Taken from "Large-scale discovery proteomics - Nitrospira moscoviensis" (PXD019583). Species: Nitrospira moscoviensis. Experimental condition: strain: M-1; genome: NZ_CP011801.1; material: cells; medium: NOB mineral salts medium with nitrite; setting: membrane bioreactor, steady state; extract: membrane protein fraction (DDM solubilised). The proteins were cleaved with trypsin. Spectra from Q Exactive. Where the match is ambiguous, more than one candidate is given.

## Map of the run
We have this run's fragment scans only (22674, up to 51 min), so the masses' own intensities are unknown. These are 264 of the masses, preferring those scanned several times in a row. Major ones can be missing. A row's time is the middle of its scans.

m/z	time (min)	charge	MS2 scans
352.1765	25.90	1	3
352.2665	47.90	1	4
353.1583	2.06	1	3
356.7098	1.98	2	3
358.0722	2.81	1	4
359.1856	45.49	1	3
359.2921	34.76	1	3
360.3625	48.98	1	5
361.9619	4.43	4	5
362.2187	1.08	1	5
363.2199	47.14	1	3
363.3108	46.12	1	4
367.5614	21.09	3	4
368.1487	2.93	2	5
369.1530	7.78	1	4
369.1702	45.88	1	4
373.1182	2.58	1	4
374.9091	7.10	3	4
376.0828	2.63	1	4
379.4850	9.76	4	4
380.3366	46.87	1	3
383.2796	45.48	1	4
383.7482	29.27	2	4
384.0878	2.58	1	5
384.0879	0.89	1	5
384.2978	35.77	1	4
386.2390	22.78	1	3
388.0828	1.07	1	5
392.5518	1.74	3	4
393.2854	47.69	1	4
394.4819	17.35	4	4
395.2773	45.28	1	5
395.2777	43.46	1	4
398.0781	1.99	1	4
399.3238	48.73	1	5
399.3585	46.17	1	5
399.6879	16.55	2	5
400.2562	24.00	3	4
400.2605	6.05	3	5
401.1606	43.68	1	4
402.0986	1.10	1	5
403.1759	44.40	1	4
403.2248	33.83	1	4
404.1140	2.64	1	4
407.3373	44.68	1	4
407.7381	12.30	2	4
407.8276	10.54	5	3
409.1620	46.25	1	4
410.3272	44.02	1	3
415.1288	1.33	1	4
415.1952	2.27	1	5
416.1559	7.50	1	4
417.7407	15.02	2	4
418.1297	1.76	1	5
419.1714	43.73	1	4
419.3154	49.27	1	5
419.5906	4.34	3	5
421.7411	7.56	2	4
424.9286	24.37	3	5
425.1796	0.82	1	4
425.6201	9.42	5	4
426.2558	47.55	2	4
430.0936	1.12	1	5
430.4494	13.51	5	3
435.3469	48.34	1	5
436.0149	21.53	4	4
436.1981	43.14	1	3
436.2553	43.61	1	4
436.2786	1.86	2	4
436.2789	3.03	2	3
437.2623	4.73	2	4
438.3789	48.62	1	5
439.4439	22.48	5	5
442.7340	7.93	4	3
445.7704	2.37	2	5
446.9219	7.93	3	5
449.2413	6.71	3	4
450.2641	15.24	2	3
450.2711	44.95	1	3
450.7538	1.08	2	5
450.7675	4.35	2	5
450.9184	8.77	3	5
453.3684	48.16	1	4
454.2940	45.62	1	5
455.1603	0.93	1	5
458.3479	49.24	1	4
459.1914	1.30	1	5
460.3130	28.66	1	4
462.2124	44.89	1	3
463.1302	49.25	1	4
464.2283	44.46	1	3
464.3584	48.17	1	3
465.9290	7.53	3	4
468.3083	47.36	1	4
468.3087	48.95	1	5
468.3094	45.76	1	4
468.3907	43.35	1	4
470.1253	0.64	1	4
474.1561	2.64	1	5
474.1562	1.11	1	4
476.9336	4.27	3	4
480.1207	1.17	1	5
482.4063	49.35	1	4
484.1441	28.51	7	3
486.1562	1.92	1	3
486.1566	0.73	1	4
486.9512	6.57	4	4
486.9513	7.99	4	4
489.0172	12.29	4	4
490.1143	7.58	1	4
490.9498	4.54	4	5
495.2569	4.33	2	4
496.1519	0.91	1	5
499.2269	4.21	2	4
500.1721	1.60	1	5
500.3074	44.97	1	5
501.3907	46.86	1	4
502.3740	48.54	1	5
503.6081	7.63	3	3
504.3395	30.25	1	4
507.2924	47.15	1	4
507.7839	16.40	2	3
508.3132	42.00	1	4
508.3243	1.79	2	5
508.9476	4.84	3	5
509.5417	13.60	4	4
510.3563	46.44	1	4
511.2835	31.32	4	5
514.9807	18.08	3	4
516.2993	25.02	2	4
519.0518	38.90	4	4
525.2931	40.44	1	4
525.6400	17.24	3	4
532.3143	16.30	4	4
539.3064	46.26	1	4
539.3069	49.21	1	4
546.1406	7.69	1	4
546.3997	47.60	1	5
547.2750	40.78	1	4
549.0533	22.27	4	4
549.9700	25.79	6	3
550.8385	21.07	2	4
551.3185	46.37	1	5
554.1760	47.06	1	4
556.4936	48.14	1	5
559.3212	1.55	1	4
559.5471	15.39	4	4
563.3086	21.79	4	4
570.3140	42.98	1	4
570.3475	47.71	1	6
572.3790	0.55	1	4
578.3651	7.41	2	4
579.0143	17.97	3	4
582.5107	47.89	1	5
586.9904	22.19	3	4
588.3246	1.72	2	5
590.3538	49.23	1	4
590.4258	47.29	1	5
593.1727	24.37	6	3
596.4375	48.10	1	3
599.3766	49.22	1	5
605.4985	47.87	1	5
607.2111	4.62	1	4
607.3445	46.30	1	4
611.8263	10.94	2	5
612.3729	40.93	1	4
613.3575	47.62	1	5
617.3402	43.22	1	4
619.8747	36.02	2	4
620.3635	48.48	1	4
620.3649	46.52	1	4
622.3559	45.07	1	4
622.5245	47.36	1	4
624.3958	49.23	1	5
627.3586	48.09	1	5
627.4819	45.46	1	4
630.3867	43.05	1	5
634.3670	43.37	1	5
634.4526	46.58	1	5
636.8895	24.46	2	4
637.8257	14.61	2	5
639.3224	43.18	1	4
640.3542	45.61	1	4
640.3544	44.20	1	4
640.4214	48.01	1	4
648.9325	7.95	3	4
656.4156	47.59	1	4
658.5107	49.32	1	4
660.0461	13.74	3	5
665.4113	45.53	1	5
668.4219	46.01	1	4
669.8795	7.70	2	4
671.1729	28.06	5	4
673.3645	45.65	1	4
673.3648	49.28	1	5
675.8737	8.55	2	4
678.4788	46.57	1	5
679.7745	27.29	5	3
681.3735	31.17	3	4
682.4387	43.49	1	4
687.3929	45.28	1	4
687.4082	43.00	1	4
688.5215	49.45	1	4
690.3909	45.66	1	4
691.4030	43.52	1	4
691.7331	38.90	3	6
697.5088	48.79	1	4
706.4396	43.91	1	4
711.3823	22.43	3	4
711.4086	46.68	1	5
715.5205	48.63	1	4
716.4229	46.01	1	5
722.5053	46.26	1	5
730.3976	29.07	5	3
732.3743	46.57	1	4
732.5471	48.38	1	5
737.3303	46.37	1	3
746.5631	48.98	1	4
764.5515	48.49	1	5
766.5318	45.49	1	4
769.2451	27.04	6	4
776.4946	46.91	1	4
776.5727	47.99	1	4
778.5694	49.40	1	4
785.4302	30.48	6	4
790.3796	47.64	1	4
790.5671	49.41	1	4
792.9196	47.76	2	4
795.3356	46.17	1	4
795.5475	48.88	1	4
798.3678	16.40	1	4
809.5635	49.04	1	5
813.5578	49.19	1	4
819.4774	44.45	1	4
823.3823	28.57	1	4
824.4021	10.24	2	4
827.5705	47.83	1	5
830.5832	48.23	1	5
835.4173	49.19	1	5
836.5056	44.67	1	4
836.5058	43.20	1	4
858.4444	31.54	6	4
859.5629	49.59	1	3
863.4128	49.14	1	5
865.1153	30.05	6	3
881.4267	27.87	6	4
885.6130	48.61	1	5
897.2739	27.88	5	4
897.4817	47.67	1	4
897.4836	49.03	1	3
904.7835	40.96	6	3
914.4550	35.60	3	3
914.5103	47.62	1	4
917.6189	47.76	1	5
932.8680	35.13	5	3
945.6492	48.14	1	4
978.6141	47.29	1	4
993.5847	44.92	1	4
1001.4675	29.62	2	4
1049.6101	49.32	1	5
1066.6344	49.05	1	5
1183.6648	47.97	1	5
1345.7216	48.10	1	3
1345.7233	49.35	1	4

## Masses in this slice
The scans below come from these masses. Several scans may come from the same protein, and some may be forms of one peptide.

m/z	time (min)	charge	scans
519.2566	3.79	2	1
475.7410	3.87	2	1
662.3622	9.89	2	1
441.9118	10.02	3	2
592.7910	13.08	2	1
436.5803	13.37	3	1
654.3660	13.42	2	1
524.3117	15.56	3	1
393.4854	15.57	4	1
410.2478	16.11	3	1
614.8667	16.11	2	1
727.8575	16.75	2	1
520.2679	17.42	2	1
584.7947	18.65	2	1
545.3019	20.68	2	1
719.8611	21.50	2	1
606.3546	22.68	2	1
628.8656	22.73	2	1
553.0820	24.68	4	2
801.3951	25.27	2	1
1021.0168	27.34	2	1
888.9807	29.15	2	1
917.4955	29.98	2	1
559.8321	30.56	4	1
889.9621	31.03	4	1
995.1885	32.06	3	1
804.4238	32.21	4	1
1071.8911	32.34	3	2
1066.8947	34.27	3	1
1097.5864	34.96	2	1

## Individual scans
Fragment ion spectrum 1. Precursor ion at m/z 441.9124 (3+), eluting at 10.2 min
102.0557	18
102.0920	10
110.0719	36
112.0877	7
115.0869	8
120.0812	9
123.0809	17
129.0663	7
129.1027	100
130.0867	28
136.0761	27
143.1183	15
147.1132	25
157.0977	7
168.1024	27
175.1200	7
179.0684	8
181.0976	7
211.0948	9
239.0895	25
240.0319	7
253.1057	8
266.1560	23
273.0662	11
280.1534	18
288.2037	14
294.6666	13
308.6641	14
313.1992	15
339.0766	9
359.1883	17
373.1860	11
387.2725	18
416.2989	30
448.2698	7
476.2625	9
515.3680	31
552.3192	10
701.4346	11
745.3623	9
Ion assignments: 129.1027 a2+; 515.3680 y4+; 416.2989 y3+; 130.0867 y1-NH3+; 136.0761 immonium Y; 147.1132 y1+; 102.0557 immonium E; 313.1992 b3+; 701.4346 y6+; 476.2625 b4+; 745.3623 b7-CH4SO+; 448.2698 a4+; 112.0877 immonium R-NH3; 157.0977 b2+
Candidate: GVRYM(ox)GEVLRK (prob. 99%)
Protein: Large ribosomal subunit protein uL6 (rplF, A0A0K2G9V7)

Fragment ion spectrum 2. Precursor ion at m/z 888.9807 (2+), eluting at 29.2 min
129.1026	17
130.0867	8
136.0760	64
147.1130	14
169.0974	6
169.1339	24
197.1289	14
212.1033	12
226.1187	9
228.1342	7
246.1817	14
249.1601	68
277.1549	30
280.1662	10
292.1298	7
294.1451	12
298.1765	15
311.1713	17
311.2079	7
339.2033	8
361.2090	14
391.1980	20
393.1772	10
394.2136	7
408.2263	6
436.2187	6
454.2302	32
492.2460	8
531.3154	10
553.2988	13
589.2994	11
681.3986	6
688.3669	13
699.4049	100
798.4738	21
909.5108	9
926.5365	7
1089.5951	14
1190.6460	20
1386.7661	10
Ion assignments: 699.4049 y7+; 249.1601 a2+; 136.0760 immonium Y; 454.2302 internal PAGID; 277.1549 b2+; 169.1339 internal PV-CO; 798.4738 y8+; 391.1980 b3+; 1190.6460 y11+; 129.1026 y1-H2O+; 311.1713 internal NPV; 298.1765 internal PVT; 361.2090 y3+; 147.1130 y1+; 197.1289 internal PV; 1089.5951 y10+; 246.1817 y2+; 553.2988 internal PAGIDV; 688.3669 b6+; 212.1033 internal NP; 589.2994 internal PVTYQ; 1386.7661 y13+; 393.1772 internal TYQ; 280.1662 internal PVT-H2O; 531.3154 y5+; 226.1187 internal PAG; 909.5108 y9-NH3+; 339.2033 internal PAGI; 130.0867 y1-NH3+; 492.2460 internal VTYQ; 228.1342 internal IN; 926.5365 y9+; 292.1298 internal YQ; 681.3986 y7-H2O+; 169.0974 internal PA
Candidate: YINPVTYQVPAGIDVK (prob. 99%)
Protein: Large ribosomal subunit protein uL6 (rplF, A0A0K2G9V7)

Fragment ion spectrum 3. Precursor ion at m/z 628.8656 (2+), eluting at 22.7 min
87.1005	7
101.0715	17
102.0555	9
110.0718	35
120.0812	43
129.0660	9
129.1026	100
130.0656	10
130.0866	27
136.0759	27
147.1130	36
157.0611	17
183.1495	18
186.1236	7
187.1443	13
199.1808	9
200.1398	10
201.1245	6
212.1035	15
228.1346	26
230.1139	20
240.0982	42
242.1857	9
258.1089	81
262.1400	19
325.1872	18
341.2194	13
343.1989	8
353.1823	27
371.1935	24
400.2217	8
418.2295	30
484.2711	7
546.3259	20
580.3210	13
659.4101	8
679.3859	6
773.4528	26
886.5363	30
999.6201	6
Ion assignments: 129.1026 y1-H2O+; 258.1089 b2+; 240.0982 b2-H2O+; 147.1130 y1+; 886.5363 y8+; 418.2295 y4+; 353.1823 b3-H2O+; 130.0866 y1-NH3+; 228.1346 internal IN; 773.4528 y7+; 371.1935 b3+; 230.1139 a2+; 546.3259 y5+; 262.1400 y2+; 101.0715 immonium Q; 157.0611 b1+; 341.2194 internal IIN; 200.1398 internal IN-CO; 242.1857 internal IK; 129.0660 a1+; 659.4101 y6+; 343.1989 a3+; 400.2217 y4-H2O+; 186.1236 internal KG; 999.6201 y9+
Candidate: (fo)-QTIINIKGVDK (prob. 90%)
Protein: Large ribosomal subunit protein uL6 (rplF, A0A0K2G9V7)

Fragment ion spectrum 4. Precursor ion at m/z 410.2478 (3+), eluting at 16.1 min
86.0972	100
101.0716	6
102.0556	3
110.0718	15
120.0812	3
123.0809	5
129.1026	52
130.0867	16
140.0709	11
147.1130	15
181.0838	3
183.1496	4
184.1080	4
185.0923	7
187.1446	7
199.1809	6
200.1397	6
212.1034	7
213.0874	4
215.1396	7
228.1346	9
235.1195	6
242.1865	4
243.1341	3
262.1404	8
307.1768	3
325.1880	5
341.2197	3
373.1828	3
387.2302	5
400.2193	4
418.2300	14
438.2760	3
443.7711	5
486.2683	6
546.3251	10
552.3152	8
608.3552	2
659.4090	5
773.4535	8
Against scan 3, the neutral mass is about 28.00 Da lighter. Recurring here: scan 3's y1+, y2+, y4+, y5+, y6+ and y7+.
Ion assignments: 86.0972 immonium L/I; 129.1026 y1-H2O+; 130.0867 y1-NH3+; 147.1130 y1+; 418.2300 y4+; 546.3251 y5+; 228.1346 internal IN; 552.3152 b5-H2O+; 262.1404 y2+; 773.4535 y7+; 215.1396 internal TI; 187.1446 internal TI-CO; 212.1034 b2-H2O+; 200.1397 internal IN-CO; 101.0716 a1+; 659.4090 y6+; 387.2302 y7++; 325.1880 b3-H2O+; 443.7711 y8++; 400.2193 y4-H2O+; 213.0874 b2-NH3+; 242.1865 internal IK; 341.2197 internal IIN; 438.2760 b4-H2O+
Candidate: QTIINIKGVDK (prob. 99%)
Protein: Large ribosomal subunit protein uL6 (rplF, A0A0K2G9V7)

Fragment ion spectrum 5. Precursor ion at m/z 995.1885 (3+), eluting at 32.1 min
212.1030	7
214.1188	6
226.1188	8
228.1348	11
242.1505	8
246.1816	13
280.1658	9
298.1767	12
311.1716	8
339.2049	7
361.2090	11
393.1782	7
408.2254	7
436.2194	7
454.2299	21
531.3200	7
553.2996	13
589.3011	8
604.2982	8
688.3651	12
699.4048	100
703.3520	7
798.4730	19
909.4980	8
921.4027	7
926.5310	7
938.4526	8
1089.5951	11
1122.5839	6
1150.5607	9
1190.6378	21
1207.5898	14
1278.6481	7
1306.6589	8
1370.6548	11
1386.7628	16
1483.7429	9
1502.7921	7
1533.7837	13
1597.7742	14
Compared with scan 2, this peptide measures about 1206.60 Da heavier. Recurring here: scan 2's y3+, y5+, y7+, y8+, y9+, y10+, y11+ and y13+. Shifted by that mass: that scan's b2+ to 1483.7429 (b13+ here), b3+ to 1597.7742 (b14+ here).
Ion assignments: 699.4048 y7+; 454.2299 internal PAGID; 1190.6378 y11+; 798.4730 y8+; 1386.7628 y13+; 1207.5898 b11+; 1597.7742 b14+; 246.1816 y2+; 553.2996 internal PAGIDV; 1533.7837 b14-CH4SO+; 688.3651 internal PVTYQV; 298.1767 internal PVT; 361.2090 y3+; 1089.5951 y10+; 1370.6548 b12+; 228.1348 internal IN; 1483.7429 b13+; 1150.5607 b10+; 280.1658 internal PVT-H2O; 604.2982 b11++; 226.1188 internal PAG; 311.1716 internal NPV; 1306.6589 b12-CH4SO+; 242.1505 b2+; 589.3011 internal PVTYQ; 909.4980 y9-NH3+; 393.1782 internal TYQ; 339.2049 internal PAGI; 212.1030 internal NP; 926.5310 y9+; 703.3520 b6+; 531.3200 y5+; 214.1188 internal NV
Candidate: IQGRTM(ox)SFNVGYINPVTYQVPAGIDVK (prob. 99%)
Protein: Large ribosomal subunit protein uL6 (rplF, A0A0K2G9V7)

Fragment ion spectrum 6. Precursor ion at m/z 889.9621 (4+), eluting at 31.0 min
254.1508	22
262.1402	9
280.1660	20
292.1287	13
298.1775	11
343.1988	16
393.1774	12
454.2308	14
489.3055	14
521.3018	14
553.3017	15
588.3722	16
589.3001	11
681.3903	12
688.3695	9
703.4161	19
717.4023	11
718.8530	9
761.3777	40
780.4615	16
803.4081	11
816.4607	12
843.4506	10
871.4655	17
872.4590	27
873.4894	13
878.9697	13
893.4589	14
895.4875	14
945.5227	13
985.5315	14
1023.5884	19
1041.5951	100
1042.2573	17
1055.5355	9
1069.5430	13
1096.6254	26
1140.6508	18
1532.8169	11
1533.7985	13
Ion assignments: 1041.5951 y10+; 280.1660 internal PVT-H2O; 1023.5884 y10-H2O+; 343.1988 b3+; 588.3722 y5+; 553.3017 internal PAGIDV; 454.2308 b4-NH3+; 521.3018 y10++; 489.3055 y4+; 816.4607 y15++; 393.1774 internal TYQ; 298.1775 internal PVT; 589.3001 internal PVTYQ; 262.1402 y2+; 718.8530 b13++; 688.3695 internal PVTYQV
Candidate: TQIQGRTM(ox)SFNVGYIN(deam)PVTYQVPAGIDVKVDK as its M+1 isotope (prob. 65%); TQIQGRTM(ox)SFNVGYINPVTYQVPAGIDVKVDK as its M+2 isotope (prob. 15%); TQIQGRTM(ox)SFN(deam)VGYINPVTYQVPAGIDVKVDK as its M+1 isotope (prob. 5%)
Deamidation and a 13C precursor both add about 1 Da.
Protein: Large ribosomal subunit protein uL6 (rplF, A0A0K2G9V7)

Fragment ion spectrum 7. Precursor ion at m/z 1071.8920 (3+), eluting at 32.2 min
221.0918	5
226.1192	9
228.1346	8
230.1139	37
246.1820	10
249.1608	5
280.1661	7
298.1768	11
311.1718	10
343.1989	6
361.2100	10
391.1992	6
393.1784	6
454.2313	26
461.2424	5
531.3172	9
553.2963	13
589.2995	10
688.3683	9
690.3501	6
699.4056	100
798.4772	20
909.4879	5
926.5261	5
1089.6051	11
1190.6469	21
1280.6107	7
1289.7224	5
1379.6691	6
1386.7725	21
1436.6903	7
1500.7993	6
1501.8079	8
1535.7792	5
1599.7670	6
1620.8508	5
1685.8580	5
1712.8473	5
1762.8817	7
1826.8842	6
Ion assignments: 699.4056 y7+; 230.1139 b2+; 454.2313 b4-NH3+; 1190.6469 y11+; 1386.7725 y13+; 798.4772 y8+; 553.2963 internal PAGIDV; 1089.6051 y10+; 298.1768 internal PVT; 246.1820 y2+; 589.2995 internal PVTYQ; 311.1718 internal NPV; 361.2100 y3+; 531.3172 y5+; 226.1192 internal PAG; 688.3683 internal PVTYQV; 228.1346 internal IN; 1501.8079 y14+ iso1; 1436.6903 b13+; 280.1661 internal PVT-H2O; 1280.6107 b11+; 1379.6691 b12+; 1500.7993 y14+; 391.1992 internal YIN; 393.1784 internal TYQ; 690.3501 b12++; 343.1989 b3+; 1599.7670 b14+; 1826.8842 b16+; 1712.8473 b15+; 926.5261 y9+; 461.2424 internal PVTY; 1289.7224 y12+; 221.0918 internal GY
Candidate: TQIQGRTM(ox)SFNVGYINPVTYQVPAGIDVK as its M+1 isotope (prob. 99%)
Protein: Large ribosomal subunit protein uL6 (rplF, A0A0K2G9V7)

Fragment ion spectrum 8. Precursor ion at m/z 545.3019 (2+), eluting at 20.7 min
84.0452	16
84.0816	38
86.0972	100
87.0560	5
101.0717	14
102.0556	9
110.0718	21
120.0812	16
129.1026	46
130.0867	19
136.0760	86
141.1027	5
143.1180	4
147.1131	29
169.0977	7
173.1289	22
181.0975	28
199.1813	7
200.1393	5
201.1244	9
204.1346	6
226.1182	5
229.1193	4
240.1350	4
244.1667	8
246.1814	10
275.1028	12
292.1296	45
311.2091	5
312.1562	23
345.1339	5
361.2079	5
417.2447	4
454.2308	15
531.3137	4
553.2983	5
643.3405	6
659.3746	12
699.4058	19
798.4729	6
Compared with scan 2, this peptide measures about 687.36 Da lighter. Shared peaks include that scan's y1+, y2+, y3+, y5+, y7+ and y8+.
Ion assignments: 86.0972 immonium L/I; 136.0760 immonium Y; 129.1026 y1-H2O+; 292.1296 b2+; 84.0816 immonium K-NH3; 147.1131 y1+; 130.0867 y1-NH3+; 699.4058 y7+; 84.0452 immonium Q-NH3; 454.2308 internal PAGID; 101.0717 immonium Q; 275.1028 b2-NH3+; 246.1814 y2+; 201.1244 internal ID-CO; 169.0977 internal PA; 798.4729 y8+; 361.2079 y3+; 141.1027 internal PA-CO; 226.1182 internal PAG; 553.2983 internal PAGIDV; 229.1193 internal ID; 531.3137 y5+
Candidate: YQVPAGIDVK (prob. 99%)
Protein: Large ribosomal subunit protein uL6 (rplF, A0A0K2G9V7)

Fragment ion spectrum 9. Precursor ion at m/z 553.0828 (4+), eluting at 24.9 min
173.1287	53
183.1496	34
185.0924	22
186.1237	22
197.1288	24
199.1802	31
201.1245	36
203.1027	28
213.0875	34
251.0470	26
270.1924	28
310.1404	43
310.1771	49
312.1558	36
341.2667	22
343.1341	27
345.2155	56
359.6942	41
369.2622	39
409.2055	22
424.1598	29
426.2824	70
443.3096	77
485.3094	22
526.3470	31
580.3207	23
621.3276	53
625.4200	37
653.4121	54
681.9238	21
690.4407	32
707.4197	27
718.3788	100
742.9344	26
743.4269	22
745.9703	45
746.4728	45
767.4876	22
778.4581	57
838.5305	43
Ion assignments: 718.3788 y6+; 426.2824 b4+; 778.4581 y14++; 653.4121 b6+; 621.3276 y5+; 310.1771 y2+; 746.4728 b14++ iso1; 745.9703 b14++; 310.1404 internal PPD; 359.6942 y6++; 369.2622 b3+; 625.4200 a6+; 312.1558 internal PDV; 213.0875 internal PD; 270.1924 b2+; 707.4197 y12++; 742.9344 y13++; 185.0924 internal PD-CO; 341.2667 a3+; 681.9238 b13++
Candidate: RLVGQVAANLRAIKPPDVYK as its M+1 isotope (prob. 99%)
Protein: Large ribosomal subunit protein uL6 (rplF, A0A0K2G9V7)

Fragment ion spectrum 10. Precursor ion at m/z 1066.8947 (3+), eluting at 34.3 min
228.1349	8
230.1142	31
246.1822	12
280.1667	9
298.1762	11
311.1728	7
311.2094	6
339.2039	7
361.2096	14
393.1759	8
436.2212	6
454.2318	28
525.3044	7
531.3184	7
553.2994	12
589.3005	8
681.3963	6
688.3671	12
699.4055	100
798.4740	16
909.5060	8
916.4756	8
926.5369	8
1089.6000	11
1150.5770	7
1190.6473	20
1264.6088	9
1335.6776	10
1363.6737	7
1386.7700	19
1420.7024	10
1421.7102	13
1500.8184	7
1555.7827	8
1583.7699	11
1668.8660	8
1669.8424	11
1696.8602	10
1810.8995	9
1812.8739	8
Ion assignments: 699.4055 y7+; 230.1142 b2+; 454.2318 b4-NH3+; 1190.6473 y11+; 1386.7700 y13+; 798.4740 y8+; 361.2096 y3+; 1421.7102 b13+ iso1; 246.1822 y2+; 553.2994 internal PAGIDV; 688.3671 internal PVTYQV; 1089.6000 y10+; 1583.7699 b14+; 298.1762 internal PVT; 1420.7024 b13+; 1696.8602 b15+; 1264.6088 b11+; 1810.8995 b16+; 280.1667 internal PVT-H2O; 916.4756 b8+; 228.1349 internal IN; 1555.7827 a14+; 589.3005 internal PVTYQ; 926.5369 y9+; 909.5060 y9-NH3+; 393.1759 internal TYQ; 1668.8660 a15+; 311.1728 internal NPV; 1363.6737 b12+; 1500.8184 y14+; 531.3184 y5+; 1150.5770 b10+; 339.2039 internal PAGI; 681.3963 y7-H2O+
Candidate: TQIQGRTMSFNVGYINPVTYQVPAGIDVK as its M+2 isotope (prob. 99%)
Protein: Large ribosomal subunit protein uL6 (rplF, A0A0K2G9V7)

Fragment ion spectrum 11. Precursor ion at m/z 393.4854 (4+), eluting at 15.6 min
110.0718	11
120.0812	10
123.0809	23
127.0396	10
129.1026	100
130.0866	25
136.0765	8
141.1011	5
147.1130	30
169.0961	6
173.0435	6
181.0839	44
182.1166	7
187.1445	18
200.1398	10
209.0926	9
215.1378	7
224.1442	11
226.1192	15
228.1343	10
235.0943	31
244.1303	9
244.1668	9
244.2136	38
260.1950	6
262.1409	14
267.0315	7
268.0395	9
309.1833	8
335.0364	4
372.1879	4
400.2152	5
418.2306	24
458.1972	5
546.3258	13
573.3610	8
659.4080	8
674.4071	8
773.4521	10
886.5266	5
Against scan 4, this peptide measures about 342.19 Da heavier. Recurring here: scan 4's y1+, y2+, y4+, y5+, y6+ and y7+.
Ion assignments: 129.1026 y1-H2O+; 147.1130 y1+; 130.0866 y1-NH3+; 418.2306 y4+; 262.1409 y2+; 546.3258 y5+; 773.4521 y7+; 244.1303 y2-H2O+; 659.4080 y6+; 400.2152 y4-H2O+; 372.1879 internal DKQ
Candidate: VDKQTIINIKGVDK (prob. 99%)
Protein: Large ribosomal subunit protein uL6 (rplF, A0A0K2G9V7)

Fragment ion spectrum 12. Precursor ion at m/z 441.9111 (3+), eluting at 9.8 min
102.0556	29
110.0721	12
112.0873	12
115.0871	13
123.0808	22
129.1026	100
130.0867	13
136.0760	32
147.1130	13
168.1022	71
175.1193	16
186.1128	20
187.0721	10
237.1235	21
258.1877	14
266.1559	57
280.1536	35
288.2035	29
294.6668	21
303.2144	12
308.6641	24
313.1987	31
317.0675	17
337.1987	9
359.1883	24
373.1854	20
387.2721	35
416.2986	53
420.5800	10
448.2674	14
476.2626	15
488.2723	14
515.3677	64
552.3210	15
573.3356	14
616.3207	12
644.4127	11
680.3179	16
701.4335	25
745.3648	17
The same precursor as scan 1 and at about the same time. The peaks in common include that scan's b3+, b4+, y1+, y3+, y4+ and y6+.
Ion assignments: 129.1026 a2+; 515.3677 y4+; 416.2986 y3+; 136.0760 immonium Y; 313.1987 b3+; 102.0556 immonium E; 701.4335 y6+; 745.3648 b7-CH4SO+; 680.3179 b6+; 476.2626 b4+; 448.2674 a4+; 258.1877 y4++; 130.0867 y1-NH3+; 147.1130 y1+; 303.2144 y2+; 616.3207 b6-CH4SO+; 112.0873 immonium R-NH3; 644.4127 y5+; 187.0721 internal GE; 420.5800 p-CH4SO+++
Candidate: GVRYM(ox)GEVLRK (prob. 99%)
Protein: Large ribosomal subunit protein uL6 (rplF, A0A0K2G9V7)

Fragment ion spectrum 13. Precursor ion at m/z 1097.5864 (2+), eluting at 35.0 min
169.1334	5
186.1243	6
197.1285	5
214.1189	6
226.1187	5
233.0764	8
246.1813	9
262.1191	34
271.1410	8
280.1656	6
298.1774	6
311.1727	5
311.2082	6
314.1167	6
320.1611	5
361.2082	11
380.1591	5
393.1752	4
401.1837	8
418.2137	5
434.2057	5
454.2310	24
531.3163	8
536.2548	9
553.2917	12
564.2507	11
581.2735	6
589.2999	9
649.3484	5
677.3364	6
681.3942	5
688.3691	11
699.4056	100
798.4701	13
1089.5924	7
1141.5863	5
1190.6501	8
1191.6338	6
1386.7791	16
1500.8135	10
Relative to scan 2, this peptide measures about 417.21 Da heavier. Recurring here: scan 2's y2+, y3+, y5+, y7+, y8+, y10+, y11+ and y13+.
Ion assignments: 699.4056 y7+; 262.1191 b2+; 454.2310 internal PAGID; 1386.7791 y13+; 798.4701 y8+; 361.2082 y3+; 688.3691 internal PVTYQV; 564.2507 b5-NH3+; 1500.8135 y14+; 589.2999 internal PVTYQ; 246.1813 y2+; 531.3163 y5+; 1190.6501 y11+; 271.1410 internal NVG; 401.1837 b4-NH3+; 1089.5924 y10+; 186.1243 internal NV-CO; 280.1656 internal PVT-H2O; 581.2735 b5+; 214.1189 internal NV; 298.1774 internal PVT; 677.3364 b6-NH3+; 311.1727 internal NPV; 169.1334 internal PV-CO; 320.1611 internal VGY; 434.2057 internal NVGY; 226.1187 internal PAG; 418.2137 b4+; 197.1285 internal PV; 681.3942 y7-H2O+; 393.1752 internal TYQ
Candidate: FNVGYINPVTYQVPAGIDVK (prob. 99%)
Protein: Large ribosomal subunit protein uL6 (rplF, A0A0K2G9V7)

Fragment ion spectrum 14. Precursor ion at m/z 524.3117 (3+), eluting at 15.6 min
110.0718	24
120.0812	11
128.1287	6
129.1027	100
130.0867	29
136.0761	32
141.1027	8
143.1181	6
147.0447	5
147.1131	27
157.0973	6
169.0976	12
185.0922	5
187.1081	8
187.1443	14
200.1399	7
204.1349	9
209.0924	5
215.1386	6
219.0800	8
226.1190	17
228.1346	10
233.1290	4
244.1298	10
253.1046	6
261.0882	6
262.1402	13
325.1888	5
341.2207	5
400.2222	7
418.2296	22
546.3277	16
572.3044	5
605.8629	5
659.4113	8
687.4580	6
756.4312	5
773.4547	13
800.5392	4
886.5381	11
The same neutral mass as scan 11, in a different charge state and at about the same time. Recurring here: scan 11's y1+, y2+, y4+, y5+, y6+ and y7+.
Ion assignments: 129.1027 y1-H2O+; 130.0867 y1-NH3+; 147.1131 y1+; 418.2296 y4+; 546.3277 y5+; 262.1402 y2+; 773.4547 y7+; 886.5381 y8+; 244.1298 y2-H2O+; 187.1081 a2+; 659.4113 y6+; 400.2222 y4-H2O+; 325.1888 b3-H2O+; 572.3044 b5+; 605.8629 b11++; 756.4312 y7-NH3+; 341.2207 internal IIN
Candidate: VDKQTIINIKGVDK (prob. 99%)
Protein: Large ribosomal subunit protein uL6 (rplF, A0A0K2G9V7)

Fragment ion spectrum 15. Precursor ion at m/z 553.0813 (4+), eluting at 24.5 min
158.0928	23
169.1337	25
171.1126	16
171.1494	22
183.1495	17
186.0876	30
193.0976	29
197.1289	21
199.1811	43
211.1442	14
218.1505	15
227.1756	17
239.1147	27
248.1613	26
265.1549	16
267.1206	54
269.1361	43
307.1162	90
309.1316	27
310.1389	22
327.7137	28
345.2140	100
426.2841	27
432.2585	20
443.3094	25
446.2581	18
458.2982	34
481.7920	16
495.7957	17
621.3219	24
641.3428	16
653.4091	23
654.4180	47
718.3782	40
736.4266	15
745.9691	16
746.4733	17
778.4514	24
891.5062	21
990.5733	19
Ion assignments: 654.4180 b6+ iso1; 718.3782 y6+; 426.2841 b4+; 778.4514 y14++; 621.3219 y5+; 653.4091 b6+; 446.2581 b9-H2O++; 746.4733 b14++ iso1; 745.9691 b14++
Candidate: RLVGQVAANLRAIKPPDVYK as its M+1 isotope (prob. 60%)
Protein: Large ribosomal subunit protein uL6 (rplF, A0A0K2G9V7), if the peptide is right

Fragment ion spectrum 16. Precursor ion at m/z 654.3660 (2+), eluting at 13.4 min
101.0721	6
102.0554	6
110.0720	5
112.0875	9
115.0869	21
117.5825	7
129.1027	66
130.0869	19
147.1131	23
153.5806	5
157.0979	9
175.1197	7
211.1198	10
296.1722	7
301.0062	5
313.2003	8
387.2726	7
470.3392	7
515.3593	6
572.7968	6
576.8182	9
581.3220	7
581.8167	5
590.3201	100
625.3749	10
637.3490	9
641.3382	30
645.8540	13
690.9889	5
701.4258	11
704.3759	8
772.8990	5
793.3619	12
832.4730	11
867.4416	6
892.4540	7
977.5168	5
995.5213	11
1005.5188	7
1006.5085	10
Relative to scan 12, this peptide measures about 15.99 Da lighter. Shared peaks include scan 12's b3+, y1+, y4+ and y6+.
Ion assignments: 129.1027 a2+; 147.1131 y1+; 130.0869 y1-NH3+; 645.8540 p-NH3++; 793.3619 b7+; 701.4258 y6+; 832.4730 y7+; 995.5213 y8+; 157.0979 b2+; 112.0875 immonium R-NH3; 313.2003 b3+; 296.1722 b3-NH3+; 1005.5188 b9+; 581.3220 b10++; 572.7968 b10-NH3++; 515.3593 y4+; 102.0554 immonium E; 977.5168 y8-H2O+
Candidate: GVRYMGEVLRK (prob. 99%)
Protein: Large ribosomal subunit protein uL6 (rplF, A0A0K2G9V7)

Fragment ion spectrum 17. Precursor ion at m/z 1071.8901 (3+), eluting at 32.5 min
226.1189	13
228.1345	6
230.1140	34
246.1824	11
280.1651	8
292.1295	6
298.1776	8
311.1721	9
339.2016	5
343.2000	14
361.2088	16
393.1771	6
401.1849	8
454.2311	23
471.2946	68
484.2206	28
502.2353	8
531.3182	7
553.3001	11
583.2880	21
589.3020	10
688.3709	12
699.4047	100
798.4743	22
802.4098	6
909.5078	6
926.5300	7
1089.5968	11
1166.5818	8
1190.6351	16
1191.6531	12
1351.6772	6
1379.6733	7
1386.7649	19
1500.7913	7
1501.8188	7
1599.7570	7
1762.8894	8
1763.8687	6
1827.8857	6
Ion assignments: 699.4047 y7+; 230.1140 b2+; 454.2311 b4-NH3+; 798.4743 y8+; 1386.7649 y13+; 361.2088 y3+; 1190.6351 y11+; 343.2000 b3+; 226.1189 internal PAG; 688.3709 internal PVTYQV; 553.3001 internal PAGIDV; 1089.5968 y10+; 246.1824 y2+; 589.3020 internal PVTYQ; 311.1721 internal NPV; 1762.8894 b16-CH4SO+; 298.1776 internal PVT; 280.1651 internal PVT-H2O; 1166.5818 b10+; 926.5300 y9+; 531.3182 y5+; 1379.6733 b12+; 1599.7570 b14+; 1500.7913 y14+; 909.5078 y9-NH3+; 393.1771 internal TYQ; 292.1295 internal YQ; 1351.6772 a12+; 228.1345 internal IN; 339.2016 internal PAGI
Candidate: TQIQGRTM(ox)SFNVGYINPVTYQVPAGIDVK as its M+1 isotope (prob. 95%)
Protein: Large ribosomal subunit protein uL6 (rplF, A0A0K2G9V7)

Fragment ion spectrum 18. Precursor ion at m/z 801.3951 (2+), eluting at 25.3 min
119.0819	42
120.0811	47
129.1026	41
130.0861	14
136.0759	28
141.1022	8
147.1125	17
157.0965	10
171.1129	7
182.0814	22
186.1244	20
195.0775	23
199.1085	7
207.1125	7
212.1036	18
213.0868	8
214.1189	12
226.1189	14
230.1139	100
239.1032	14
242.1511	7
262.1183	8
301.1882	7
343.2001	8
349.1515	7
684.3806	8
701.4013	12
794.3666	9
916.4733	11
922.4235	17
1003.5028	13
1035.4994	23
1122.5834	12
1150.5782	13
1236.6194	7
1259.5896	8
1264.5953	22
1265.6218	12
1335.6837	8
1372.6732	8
Ion assignments: 230.1139 b2+; 120.0811 immonium F; 129.1026 internal VG-CO; 136.0759 immonium Y; 182.0814 y1+; 186.1244 internal NV-CO; 212.1036 b2-H2O+; 239.1032 y2+; 1003.5028 b9+; 1150.5782 b10+; 214.1189 internal NV; 1122.5834 a10+; 916.4733 b8+; 157.0965 internal VG; 343.2001 b3+; 1259.5896 y11+; 213.0868 b2-NH3+; 262.1183 internal FN; 684.3806 b6+; 1372.6732 y12+; 242.1511 internal QI; 349.1515 internal SFN
Candidate: TQIQGRTMSFNVGY (prob. 99%)
Protein: Large ribosomal subunit protein uL6 (rplF, A0A0K2G9V7)

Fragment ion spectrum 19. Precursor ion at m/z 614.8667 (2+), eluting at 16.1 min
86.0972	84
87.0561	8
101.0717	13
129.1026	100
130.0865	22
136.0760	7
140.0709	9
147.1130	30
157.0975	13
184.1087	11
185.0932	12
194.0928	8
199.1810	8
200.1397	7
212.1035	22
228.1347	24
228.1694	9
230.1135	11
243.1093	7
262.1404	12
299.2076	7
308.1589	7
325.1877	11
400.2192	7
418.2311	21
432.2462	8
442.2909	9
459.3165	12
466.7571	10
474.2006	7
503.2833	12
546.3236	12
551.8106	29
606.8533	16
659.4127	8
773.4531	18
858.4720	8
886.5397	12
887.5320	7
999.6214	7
Same neutral mass as scan 4, in a different charge state and at about the same time. Shared peaks include that scan's y1+, y2+, y4+, y5+, y6+ and y7+.
Ion assignments: 129.1026 y1-H2O+; 86.0972 immonium L/I; 147.1130 y1+; 228.1347 internal IN; 130.0865 y1-NH3+; 212.1035 b2-H2O+; 418.2311 y4+; 773.4531 y7+; 101.0717 a1+; 157.0975 internal GV; 546.3236 y5+; 886.5397 y8+; 262.1404 y2+; 230.1135 b2+; 325.1877 b3-H2O+; 87.0561 immonium N; 659.4127 y6+; 299.2076 internal IKG; 400.2192 y4-H2O+; 999.6214 y9+; 200.1397 internal IN-CO
Candidate: QTIINIKGVDK (prob. 99%)
Protein: Large ribosomal subunit protein uL6 (rplF, A0A0K2G9V7)

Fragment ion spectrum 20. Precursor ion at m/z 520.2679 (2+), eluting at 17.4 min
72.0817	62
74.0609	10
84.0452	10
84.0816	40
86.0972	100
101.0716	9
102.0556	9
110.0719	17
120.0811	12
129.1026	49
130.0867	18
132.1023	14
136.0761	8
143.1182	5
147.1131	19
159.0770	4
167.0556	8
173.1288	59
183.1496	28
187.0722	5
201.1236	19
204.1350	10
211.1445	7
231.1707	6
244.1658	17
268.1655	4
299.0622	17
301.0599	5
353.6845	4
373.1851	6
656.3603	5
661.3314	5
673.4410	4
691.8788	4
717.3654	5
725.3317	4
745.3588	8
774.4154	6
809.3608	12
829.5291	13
Ion assignments: no assignments
Candidate: unassigned

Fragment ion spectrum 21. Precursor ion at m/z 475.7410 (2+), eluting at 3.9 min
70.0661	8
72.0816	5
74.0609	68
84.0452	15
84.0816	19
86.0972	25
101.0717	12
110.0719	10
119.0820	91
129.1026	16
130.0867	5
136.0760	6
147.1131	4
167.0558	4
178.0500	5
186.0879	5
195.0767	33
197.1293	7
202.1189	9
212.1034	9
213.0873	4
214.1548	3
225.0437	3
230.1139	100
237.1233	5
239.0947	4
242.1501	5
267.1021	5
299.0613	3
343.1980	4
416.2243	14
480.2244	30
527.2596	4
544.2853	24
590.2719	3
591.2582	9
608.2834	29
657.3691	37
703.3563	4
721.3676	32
Compared with scan 18, this peptide measures about 651.31 Da lighter. Recurring here: that scan's b2+ and b3+. Shifted by that mass: scan 18's y11+ to 608.2834 (y5+ here), y12+ to 721.3676 (y6+ here).
Ion assignments: 230.1139 b2+; 74.0609 a1+; 657.3691 y6-CH4SO+; 721.3676 y6+; 480.2244 y4+; 608.2834 y5+; 86.0972 immonium L/I; 544.2853 y5-CH4SO+; 84.0452 immonium Q-NH3; 416.2243 y4-CH4SO+; 101.0717 immonium Q; 212.1034 b2-H2O+; 591.2582 y5-NH3+; 202.1189 a2+; 186.0879 internal QG; 242.1501 internal QI; 267.1021 y2+; 213.0873 b2-NH3+; 703.3563 y6-H2O+; 343.1980 b3+; 214.1548 internal QI-CO; 590.2719 y5-H2O+
Candidate: TQIQGRTM(ox) (prob. 99%)
Protein: Large ribosomal subunit protein uL6 (rplF, A0A0K2G9V7)

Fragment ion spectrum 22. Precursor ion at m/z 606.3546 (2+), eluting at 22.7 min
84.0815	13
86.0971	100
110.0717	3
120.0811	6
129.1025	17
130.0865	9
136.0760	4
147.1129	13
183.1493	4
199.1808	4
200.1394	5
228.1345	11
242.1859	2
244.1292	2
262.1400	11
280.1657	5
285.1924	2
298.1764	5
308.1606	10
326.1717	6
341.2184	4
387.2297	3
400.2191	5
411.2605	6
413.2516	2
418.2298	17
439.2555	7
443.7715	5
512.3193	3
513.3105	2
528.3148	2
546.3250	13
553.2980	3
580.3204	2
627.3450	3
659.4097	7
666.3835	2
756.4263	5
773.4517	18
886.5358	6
Relative to scan 19, the neutral mass is about 17.02 Da lighter. Shared peaks include scan 19's y1+, y2+, y4+, y5+, y6+, y7+ and y8+.
Ion assignments: 86.0971 immonium L/I; 773.4517 y7+; 129.1025 y1-H2O+; 418.2298 y4+; 147.1129 y1+; 546.3250 y5+; 84.0815 immonium K-NH3; 228.1345 internal IN; 262.1400 y2+; 308.1606 b3-H2O+; 130.0865 y1-NH3+; 659.4097 y6+; 439.2555 b4+; 886.5358 y8+; 411.2605 a4+; 326.1717 b3+; 756.4263 y7-NH3+; 200.1394 internal IN-CO; 298.1764 a3+; 443.7715 y8++; 400.2191 y4-H2O+; 341.2184 internal IIN; 553.2980 b5+; 387.2297 y7++; 413.2516 internal NIKG; 528.3148 y5-H2O+; 666.3835 b6+; 244.1292 y2-H2O+; 285.1924 internal KGV; 242.1859 internal IK
Candidate: (pyro)-QTIINIKGVDK (prob. 99%)
Protein: Large ribosomal subunit protein uL6 (rplF, A0A0K2G9V7)

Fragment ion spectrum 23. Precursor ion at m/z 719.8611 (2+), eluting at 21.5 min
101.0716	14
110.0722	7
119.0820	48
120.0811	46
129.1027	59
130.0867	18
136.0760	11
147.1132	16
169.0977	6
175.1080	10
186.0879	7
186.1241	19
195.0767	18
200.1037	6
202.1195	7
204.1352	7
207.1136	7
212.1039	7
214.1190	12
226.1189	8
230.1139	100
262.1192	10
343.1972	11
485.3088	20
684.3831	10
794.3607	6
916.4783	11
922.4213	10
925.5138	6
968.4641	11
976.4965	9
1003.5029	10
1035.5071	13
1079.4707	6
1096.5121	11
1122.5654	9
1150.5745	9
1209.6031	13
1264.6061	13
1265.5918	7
Relative to scan 18, this peptide measures about 163.07 Da lighter. Shared peaks include that scan's b2+, b3+, b6+, b8+, b9+ and b10+. Shifted by that mass: that scan's y11+ to 1096.5121 (y10+ here), y12+ to 1209.6031 (y11+ here).
Ion assignments: 230.1139 b2+; 120.0811 immonium F; 186.1241 internal NV-CO; 101.0716 immonium Q; 1209.6031 y11+; 1264.6061 b11+; 214.1190 internal NV; 1096.5121 y10+; 916.4783 b8+; 343.1972 b3+; 968.4641 y9+; 262.1192 internal FN; 684.3831 b6+; 175.1080 y2+; 1003.5029 b9+; 1150.5745 b10+; 212.1039 b2-H2O+; 202.1195 a2+; 186.0879 internal QG
Candidate: TQIQGRTMSFNVG (prob. 99%)
Protein: Large ribosomal subunit protein uL6 (rplF, A0A0K2G9V7)

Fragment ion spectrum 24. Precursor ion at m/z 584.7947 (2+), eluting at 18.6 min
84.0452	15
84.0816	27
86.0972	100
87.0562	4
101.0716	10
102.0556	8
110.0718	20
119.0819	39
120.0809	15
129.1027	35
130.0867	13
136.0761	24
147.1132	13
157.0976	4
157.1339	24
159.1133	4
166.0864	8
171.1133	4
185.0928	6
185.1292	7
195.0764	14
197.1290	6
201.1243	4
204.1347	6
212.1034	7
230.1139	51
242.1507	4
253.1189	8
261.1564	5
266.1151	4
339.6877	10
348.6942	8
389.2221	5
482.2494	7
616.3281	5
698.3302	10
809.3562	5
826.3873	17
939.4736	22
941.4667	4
Relative to scan 23, this peptide measures about 270.13 Da lighter. Recurring here: that scan's b2+. Shifted by that mass: that scan's y9+ to 698.3302 (y6+ here), y10+ to 826.3873 (y7+ here), y11+ to 939.4736 (y8+ here).
Ion assignments: 86.0972 immonium L/I; 230.1139 b2+; 939.4736 y8+; 826.3873 y7+; 120.0809 immonium F; 84.0452 immonium Q-NH3; 698.3302 y6+; 101.0716 immonium Q; 253.1189 y2+; 166.0864 y1+; 212.1034 b2-H2O+; 809.3562 y7-NH3+; 242.1507 internal QI
Candidate: TQIQGRTMSF (prob. 99%)
Protein: Large ribosomal subunit protein uL6 (rplF, A0A0K2G9V7)

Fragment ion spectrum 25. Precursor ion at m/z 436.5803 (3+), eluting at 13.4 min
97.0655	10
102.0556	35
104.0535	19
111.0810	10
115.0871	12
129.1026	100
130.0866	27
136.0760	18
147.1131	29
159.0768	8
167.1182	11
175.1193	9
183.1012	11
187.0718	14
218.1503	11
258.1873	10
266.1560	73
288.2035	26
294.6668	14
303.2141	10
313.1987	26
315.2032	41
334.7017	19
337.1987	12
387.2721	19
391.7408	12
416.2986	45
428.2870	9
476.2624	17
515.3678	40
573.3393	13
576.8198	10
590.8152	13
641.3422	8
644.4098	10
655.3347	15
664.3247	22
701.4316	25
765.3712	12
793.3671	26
Same neutral mass as scan 16, at another charge and at about the same time. Recurring here: that scan's b3+, b7+, y1+, y4+ and y6+.
Ion assignments: 129.1026 a2+; 416.2986 y3+; 515.3678 y4+; 102.0556 immonium E; 147.1131 y1+; 130.0866 y1-NH3+; 793.3671 b7+; 313.1987 b3+; 701.4316 y6+; 664.3247 b6+; 104.0535 immonium M; 136.0760 immonium Y; 476.2624 b4+; 187.0718 internal GE; 765.3712 a7+; 303.2141 y2+; 258.1873 y4++; 644.4098 y5+; 159.0768 internal GE-CO
Candidate: GVRYMGEVLRK (prob. 99%)
Protein: Large ribosomal subunit protein uL6 (rplF, A0A0K2G9V7)

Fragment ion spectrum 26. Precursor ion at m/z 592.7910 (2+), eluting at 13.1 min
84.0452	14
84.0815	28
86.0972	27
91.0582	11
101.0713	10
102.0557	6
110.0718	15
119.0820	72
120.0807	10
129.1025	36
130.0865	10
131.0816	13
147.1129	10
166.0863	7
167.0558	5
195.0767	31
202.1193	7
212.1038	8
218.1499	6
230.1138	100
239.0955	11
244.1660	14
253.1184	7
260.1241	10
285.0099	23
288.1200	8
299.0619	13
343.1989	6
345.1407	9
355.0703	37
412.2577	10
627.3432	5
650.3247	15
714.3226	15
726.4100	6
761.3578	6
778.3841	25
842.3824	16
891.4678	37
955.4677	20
Compared with scan 24, this peptide measures about 15.99 Da heavier. Shared peaks include that scan's b2+, y1+ and y2+. Shifted by that mass: that scan's y6+ to 714.3226, y7+ to 842.3824, y8+ to 955.4677.
Ion assignments: 230.1138 b2+; 891.4678 y8-CH4SO+; 86.0972 immonium L/I; 778.3841 y7-CH4SO+; 955.4677 y8+; 842.3824 y7+; 650.3247 y6-CH4SO+; 714.3226 y6+; 84.0452 immonium Q-NH3; 120.0807 immonium F; 101.0713 immonium Q; 212.1038 b2-H2O+; 166.0863 y1+; 253.1184 y2+; 202.1193 a2+; 343.1989 b3+
Candidate: TQIQGRTM(ox)SF (prob. 99%)
Protein: Large ribosomal subunit protein uL6 (rplF, A0A0K2G9V7)

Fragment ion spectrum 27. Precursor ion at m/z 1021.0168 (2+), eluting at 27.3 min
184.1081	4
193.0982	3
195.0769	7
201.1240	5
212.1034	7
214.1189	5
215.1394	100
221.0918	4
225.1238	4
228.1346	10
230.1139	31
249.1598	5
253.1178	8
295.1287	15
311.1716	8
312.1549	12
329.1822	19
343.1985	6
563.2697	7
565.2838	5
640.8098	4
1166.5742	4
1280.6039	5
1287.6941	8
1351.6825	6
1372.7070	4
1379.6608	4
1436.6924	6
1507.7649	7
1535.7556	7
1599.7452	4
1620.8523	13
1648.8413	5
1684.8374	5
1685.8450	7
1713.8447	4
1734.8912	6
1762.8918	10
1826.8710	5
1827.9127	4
Ion assignments: 215.1394 y2+; 230.1139 b2+; 329.1822 y3+; 312.1549 y3-NH3+; 228.1346 internal IN; 1762.8918 b16-CH4SO+; 311.1716 y3-H2O+; 1535.7556 b14-CH4SO+; 212.1034 b2-H2O+; 1436.6924 b13+; 1351.6825 a12+; 343.1985 b3+; 1826.8710 b16+; 1280.6039 b11+; 214.1189 internal NV; 1648.8413 b15-CH4SO+; 1379.6608 b12+; 1599.7452 b14+; 221.0918 internal GY; 1166.5742 b10+; 640.8098 b11++; 1372.7070 b13-CH4SO+; 193.0982 internal GY-CO
Candidate: TQIQGRTM(ox)SFNVGYINPV (prob. 99%)
Protein: Large ribosomal subunit protein uL6 (rplF, A0A0K2G9V7)

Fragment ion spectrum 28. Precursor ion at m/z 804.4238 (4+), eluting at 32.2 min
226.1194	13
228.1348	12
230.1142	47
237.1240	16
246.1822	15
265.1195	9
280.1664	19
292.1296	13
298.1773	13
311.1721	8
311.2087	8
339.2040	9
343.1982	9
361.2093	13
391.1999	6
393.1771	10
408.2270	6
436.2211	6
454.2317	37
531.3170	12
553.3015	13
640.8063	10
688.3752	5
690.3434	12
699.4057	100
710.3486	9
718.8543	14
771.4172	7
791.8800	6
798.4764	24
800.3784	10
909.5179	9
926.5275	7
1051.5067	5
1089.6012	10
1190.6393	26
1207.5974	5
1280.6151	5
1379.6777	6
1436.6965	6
Ion assignments: 699.4057 y7+; 230.1142 b2+; 454.2317 b4-NH3+; 1190.6393 y11+; 798.4764 y8+; 280.1664 internal PVT-H2O; 237.1240 internal TY-CO; 246.1822 y2+; 718.8543 b13++; 298.1773 internal PVT; 361.2093 y3+; 226.1194 internal PAG; 553.3015 internal PAGIDV; 292.1296 internal YQ; 228.1348 internal IN; 531.3170 y5+; 690.3434 b12++; 800.3784 b14++; 393.1771 internal TYQ; 1089.6012 y10+; 640.8063 b11++; 343.1982 b3+; 710.3486 b13-NH3++; 909.5179 y9-NH3+; 265.1195 internal TY; 339.2040 internal PAGI; 311.1721 internal NPV; 926.5275 y9+; 791.8800 b14-NH3++; 1379.6777 b12+; 391.1999 internal YIN; 1436.6965 b13+; 1280.6151 b11+
Candidate: TQIQGRTM(ox)SFNVGYINPVTYQVPAGIDVK as its M+2 isotope (prob. 95%)
Protein: Large ribosomal subunit protein uL6 (rplF, A0A0K2G9V7)

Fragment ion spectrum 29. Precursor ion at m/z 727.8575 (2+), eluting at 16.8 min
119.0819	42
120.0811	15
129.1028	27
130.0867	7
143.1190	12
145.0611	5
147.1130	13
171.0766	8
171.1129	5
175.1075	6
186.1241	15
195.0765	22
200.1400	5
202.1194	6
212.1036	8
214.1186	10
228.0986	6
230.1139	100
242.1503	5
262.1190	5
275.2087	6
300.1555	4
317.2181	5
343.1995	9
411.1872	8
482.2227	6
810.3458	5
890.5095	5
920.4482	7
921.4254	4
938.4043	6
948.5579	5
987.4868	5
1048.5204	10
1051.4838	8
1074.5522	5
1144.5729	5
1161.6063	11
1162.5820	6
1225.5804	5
Ion assignments: 230.1139 b2+; 120.0811 immonium F; 1161.6063 y11-CH4SO+; 1048.5204 y10-CH4SO+; 343.1995 b3+; 212.1036 b2-H2O+; 175.1075 y2+; 202.1194 a2+; 1225.5804 y11+
Candidate: TQIQGRTM(ox)SFNVG (prob. 25%)
Protein: Large ribosomal subunit protein uL6 (rplF, A0A0K2G9V7), if the peptide is right

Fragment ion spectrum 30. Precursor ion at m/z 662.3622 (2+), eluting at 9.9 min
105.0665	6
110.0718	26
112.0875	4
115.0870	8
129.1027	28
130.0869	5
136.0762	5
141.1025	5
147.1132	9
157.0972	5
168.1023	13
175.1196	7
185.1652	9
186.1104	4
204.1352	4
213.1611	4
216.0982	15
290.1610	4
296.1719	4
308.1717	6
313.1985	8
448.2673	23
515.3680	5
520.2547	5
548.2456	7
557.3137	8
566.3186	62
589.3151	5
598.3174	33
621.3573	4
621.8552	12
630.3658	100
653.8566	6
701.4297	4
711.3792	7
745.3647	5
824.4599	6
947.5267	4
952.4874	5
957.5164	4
Same neutral mass as scan 12, in a different charge state and at about the same time. Recurring here: scan 12's b3+, y1+, y4+ and y6+.
Ion assignments: 630.3658 p-CH4SO++; 129.1027 a2+; 147.1132 y1+; 313.1985 b3+; 653.8566 p-NH3++; 745.3647 b7-CH4SO+; 515.3680 y4+; 157.0972 b2+; 130.0869 y1-NH3+; 589.3151 b10++; 136.0762 immonium Y; 296.1719 b3-NH3+; 112.0875 immonium R-NH3; 947.5267 y8-CH4SO+; 957.5164 b9-CH4SO+; 701.4297 y6+
Candidate: GVRYM(ox)GEVLRK (prob. 90%)
Protein: Large ribosomal subunit protein uL6 (rplF, A0A0K2G9V7)

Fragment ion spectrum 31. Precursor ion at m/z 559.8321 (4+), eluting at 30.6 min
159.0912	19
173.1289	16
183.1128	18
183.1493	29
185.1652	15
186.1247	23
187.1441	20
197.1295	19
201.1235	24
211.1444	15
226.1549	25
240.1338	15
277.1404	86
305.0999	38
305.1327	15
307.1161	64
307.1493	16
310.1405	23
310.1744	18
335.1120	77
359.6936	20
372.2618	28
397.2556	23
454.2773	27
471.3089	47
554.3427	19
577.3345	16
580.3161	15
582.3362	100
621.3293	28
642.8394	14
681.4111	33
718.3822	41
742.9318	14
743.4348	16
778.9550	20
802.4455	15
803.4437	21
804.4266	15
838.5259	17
Ion assignments: 582.3362 b5+; 718.3822 y6+; 681.4111 b6+; 621.3293 y5+; 454.2773 b4+; 397.2556 b3+; 310.1405 internal PPD; 359.6936 y6++; 554.3427 a5+; 310.1744 y2+; 743.4348 y13++ iso1; 742.9318 y13++
Candidate: (fo)-RLVGQVAANLRAIKPPDVYK (prob. 40%)
Protein: Large ribosomal subunit protein uL6 (rplF, A0A0K2G9V7), if the peptide is right

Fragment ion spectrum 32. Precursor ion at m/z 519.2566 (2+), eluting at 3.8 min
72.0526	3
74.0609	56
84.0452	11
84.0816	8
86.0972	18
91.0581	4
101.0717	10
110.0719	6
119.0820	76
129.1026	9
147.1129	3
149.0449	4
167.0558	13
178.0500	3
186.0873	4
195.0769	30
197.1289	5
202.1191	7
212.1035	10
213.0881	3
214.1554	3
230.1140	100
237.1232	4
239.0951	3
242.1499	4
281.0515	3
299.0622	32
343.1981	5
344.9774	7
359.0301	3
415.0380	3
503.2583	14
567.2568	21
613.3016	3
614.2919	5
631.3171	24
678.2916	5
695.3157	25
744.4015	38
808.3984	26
Relative to scan 21, this peptide measures about 87.03 Da heavier. The peaks in common include scan 21's b2+ and b3+. Moved by the same mass: that scan's y4+ to 567.2568 (y5+ here), y5+ to 695.3157 (y6+ here), y6+ to 808.3984 (y7+ here).
Ion assignments: 230.1140 b2+; 74.0609 a1+; 744.4015 y7-CH4SO+; 808.3984 y7+; 695.3157 y6+; 631.3171 y6-CH4SO+; 567.2568 y5+; 86.0972 immonium L/I; 503.2583 y5-CH4SO+; 84.0452 immonium Q-NH3; 212.1035 b2-H2O+; 101.0717 immonium Q; 202.1191 a2+; 343.1981 b3+; 678.2916 y6-NH3+; 186.0873 internal QG; 242.1499 internal QI; 213.0881 b2-NH3+; 214.1554 internal QI-CO
Candidate: TQIQGRTM(ox)S (prob. 65%)
Protein: Large ribosomal subunit protein uL6 (rplF, A0A0K2G9V7), if the peptide is right

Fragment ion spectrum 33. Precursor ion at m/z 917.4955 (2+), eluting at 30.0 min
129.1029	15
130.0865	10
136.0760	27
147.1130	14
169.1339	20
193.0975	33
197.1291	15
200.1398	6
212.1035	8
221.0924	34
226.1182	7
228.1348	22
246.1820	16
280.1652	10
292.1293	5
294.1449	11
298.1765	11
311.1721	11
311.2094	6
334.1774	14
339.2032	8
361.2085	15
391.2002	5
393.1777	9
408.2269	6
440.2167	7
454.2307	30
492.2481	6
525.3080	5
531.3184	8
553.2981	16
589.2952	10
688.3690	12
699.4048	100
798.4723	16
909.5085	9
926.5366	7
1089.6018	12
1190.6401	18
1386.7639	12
Against scan 2, this peptide measures about 57.03 Da heavier. The peaks in common include that scan's y3+, y5+, y7+, y8+, y9+, y10+, y11+ and y13+. Moved by the same mass: that scan's b2+ to 334.1774 (b3+ here).
Ion assignments: 699.4048 y7+; 221.0924 b2+; 193.0975 a2+; 454.2307 internal PAGID; 136.0760 immonium Y; 228.1348 internal IN; 169.1339 internal PV-CO; 1190.6401 y11+; 246.1820 y2+; 798.4723 y8+; 553.2981 internal PAGIDV; 129.1029 y1-H2O+; 361.2085 y3+; 197.1291 internal PV; 334.1774 b3+; 147.1130 y1+; 688.3690 internal PVTYQV; 1089.6018 y10+; 1386.7639 y13+; 298.1765 internal PVT; 311.1721 internal NPV; 130.0865 y1-NH3+; 280.1652 internal PVT-H2O; 589.2952 internal PVTYQ; 909.5085 y9-NH3+; 393.1777 internal TYQ; 531.3184 y5+; 339.2032 internal PAGI; 212.1035 internal NP; 226.1182 internal PAG; 926.5366 y9+; 200.1398 internal IN-CO; 492.2481 internal VTYQ; 292.1293 internal YQ; 391.2002 internal YIN
Candidate: GYINPVTYQVPAGIDVK (prob. 99%)
Protein: Large ribosomal subunit protein uL6 (rplF, A0A0K2G9V7)

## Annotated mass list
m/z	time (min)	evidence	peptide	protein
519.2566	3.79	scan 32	TQIQGRTM(ox)S (uncertain)	rplF, if the peptide is right
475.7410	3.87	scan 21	TQIQGRTM(ox)	rplF
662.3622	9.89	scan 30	GVRYM(ox)GEVLRK	rplF
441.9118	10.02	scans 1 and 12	GVRYM(ox)GEVLRK	rplF
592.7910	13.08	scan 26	TQIQGRTM(ox)SF	rplF
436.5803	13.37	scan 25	GVRYMGEVLRK	rplF
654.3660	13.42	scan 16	GVRYMGEVLRK	rplF
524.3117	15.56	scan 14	VDKQTIINIKGVDK	rplF
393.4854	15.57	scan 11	VDKQTIINIKGVDK	rplF
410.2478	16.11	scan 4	QTIINIKGVDK	rplF
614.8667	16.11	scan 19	QTIINIKGVDK	rplF
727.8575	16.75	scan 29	TQIQGRTM(ox)SFNVG (only a guess)	rplF, if the peptide is right
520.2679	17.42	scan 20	not assigned	-
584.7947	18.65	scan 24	TQIQGRTMSF	rplF
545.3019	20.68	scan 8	YQVPAGIDVK	rplF
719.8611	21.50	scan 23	TQIQGRTMSFNVG	rplF
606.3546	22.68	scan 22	(pyro)-QTIINIKGVDK	rplF
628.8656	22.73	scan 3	(fo)-QTIINIKGVDK	rplF
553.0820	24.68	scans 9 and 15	RLVGQVAANLRAIKPPDVYK as its M+1 isotope	rplF
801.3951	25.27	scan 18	TQIQGRTMSFNVGY	rplF
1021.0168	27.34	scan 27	TQIQGRTM(ox)SFNVGYINPV	rplF
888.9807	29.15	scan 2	YINPVTYQVPAGIDVK	rplF
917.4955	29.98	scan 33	GYINPVTYQVPAGIDVK	rplF
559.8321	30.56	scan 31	(fo)-RLVGQVAANLRAIKPPDVYK (only a guess)	rplF, if the peptide is right
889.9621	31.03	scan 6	TQIQGRTM(ox)SFNVGYIN(deam)PVTYQVPAGIDVKVDK as its M+1 isotope (uncertain)	rplF
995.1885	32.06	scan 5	IQGRTM(ox)SFNVGYINPVTYQVPAGIDVK	rplF
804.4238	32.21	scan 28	TQIQGRTM(ox)SFNVGYINPVTYQVPAGIDVK as its M+2 isotope	rplF
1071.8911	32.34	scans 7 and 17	TQIQGRTM(ox)SFNVGYINPVTYQVPAGIDVK as its M+1 isotope	rplF
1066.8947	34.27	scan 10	TQIQGRTMSFNVGYINPVTYQVPAGIDVK as its M+2 isotope	rplF
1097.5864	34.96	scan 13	FNVGYINPVTYQVPAGIDVK	rplF

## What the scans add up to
- Scans 1, 2, 3, 4, 5, 6, 7, 8, 9, 10, 11, 12, 13, 14, 16, 17, 18, 19, 21, 22, 23, 24, 25, 26, 27, 28, 30 and 33: 16 peptides of Large ribosomal subunit protein uL6 (rplF, A0A0K2G9V7). These scans cover residues 96-158 and 161-171 of its 178 residues. Scans 15, 29, 31 and 32 may belong here too.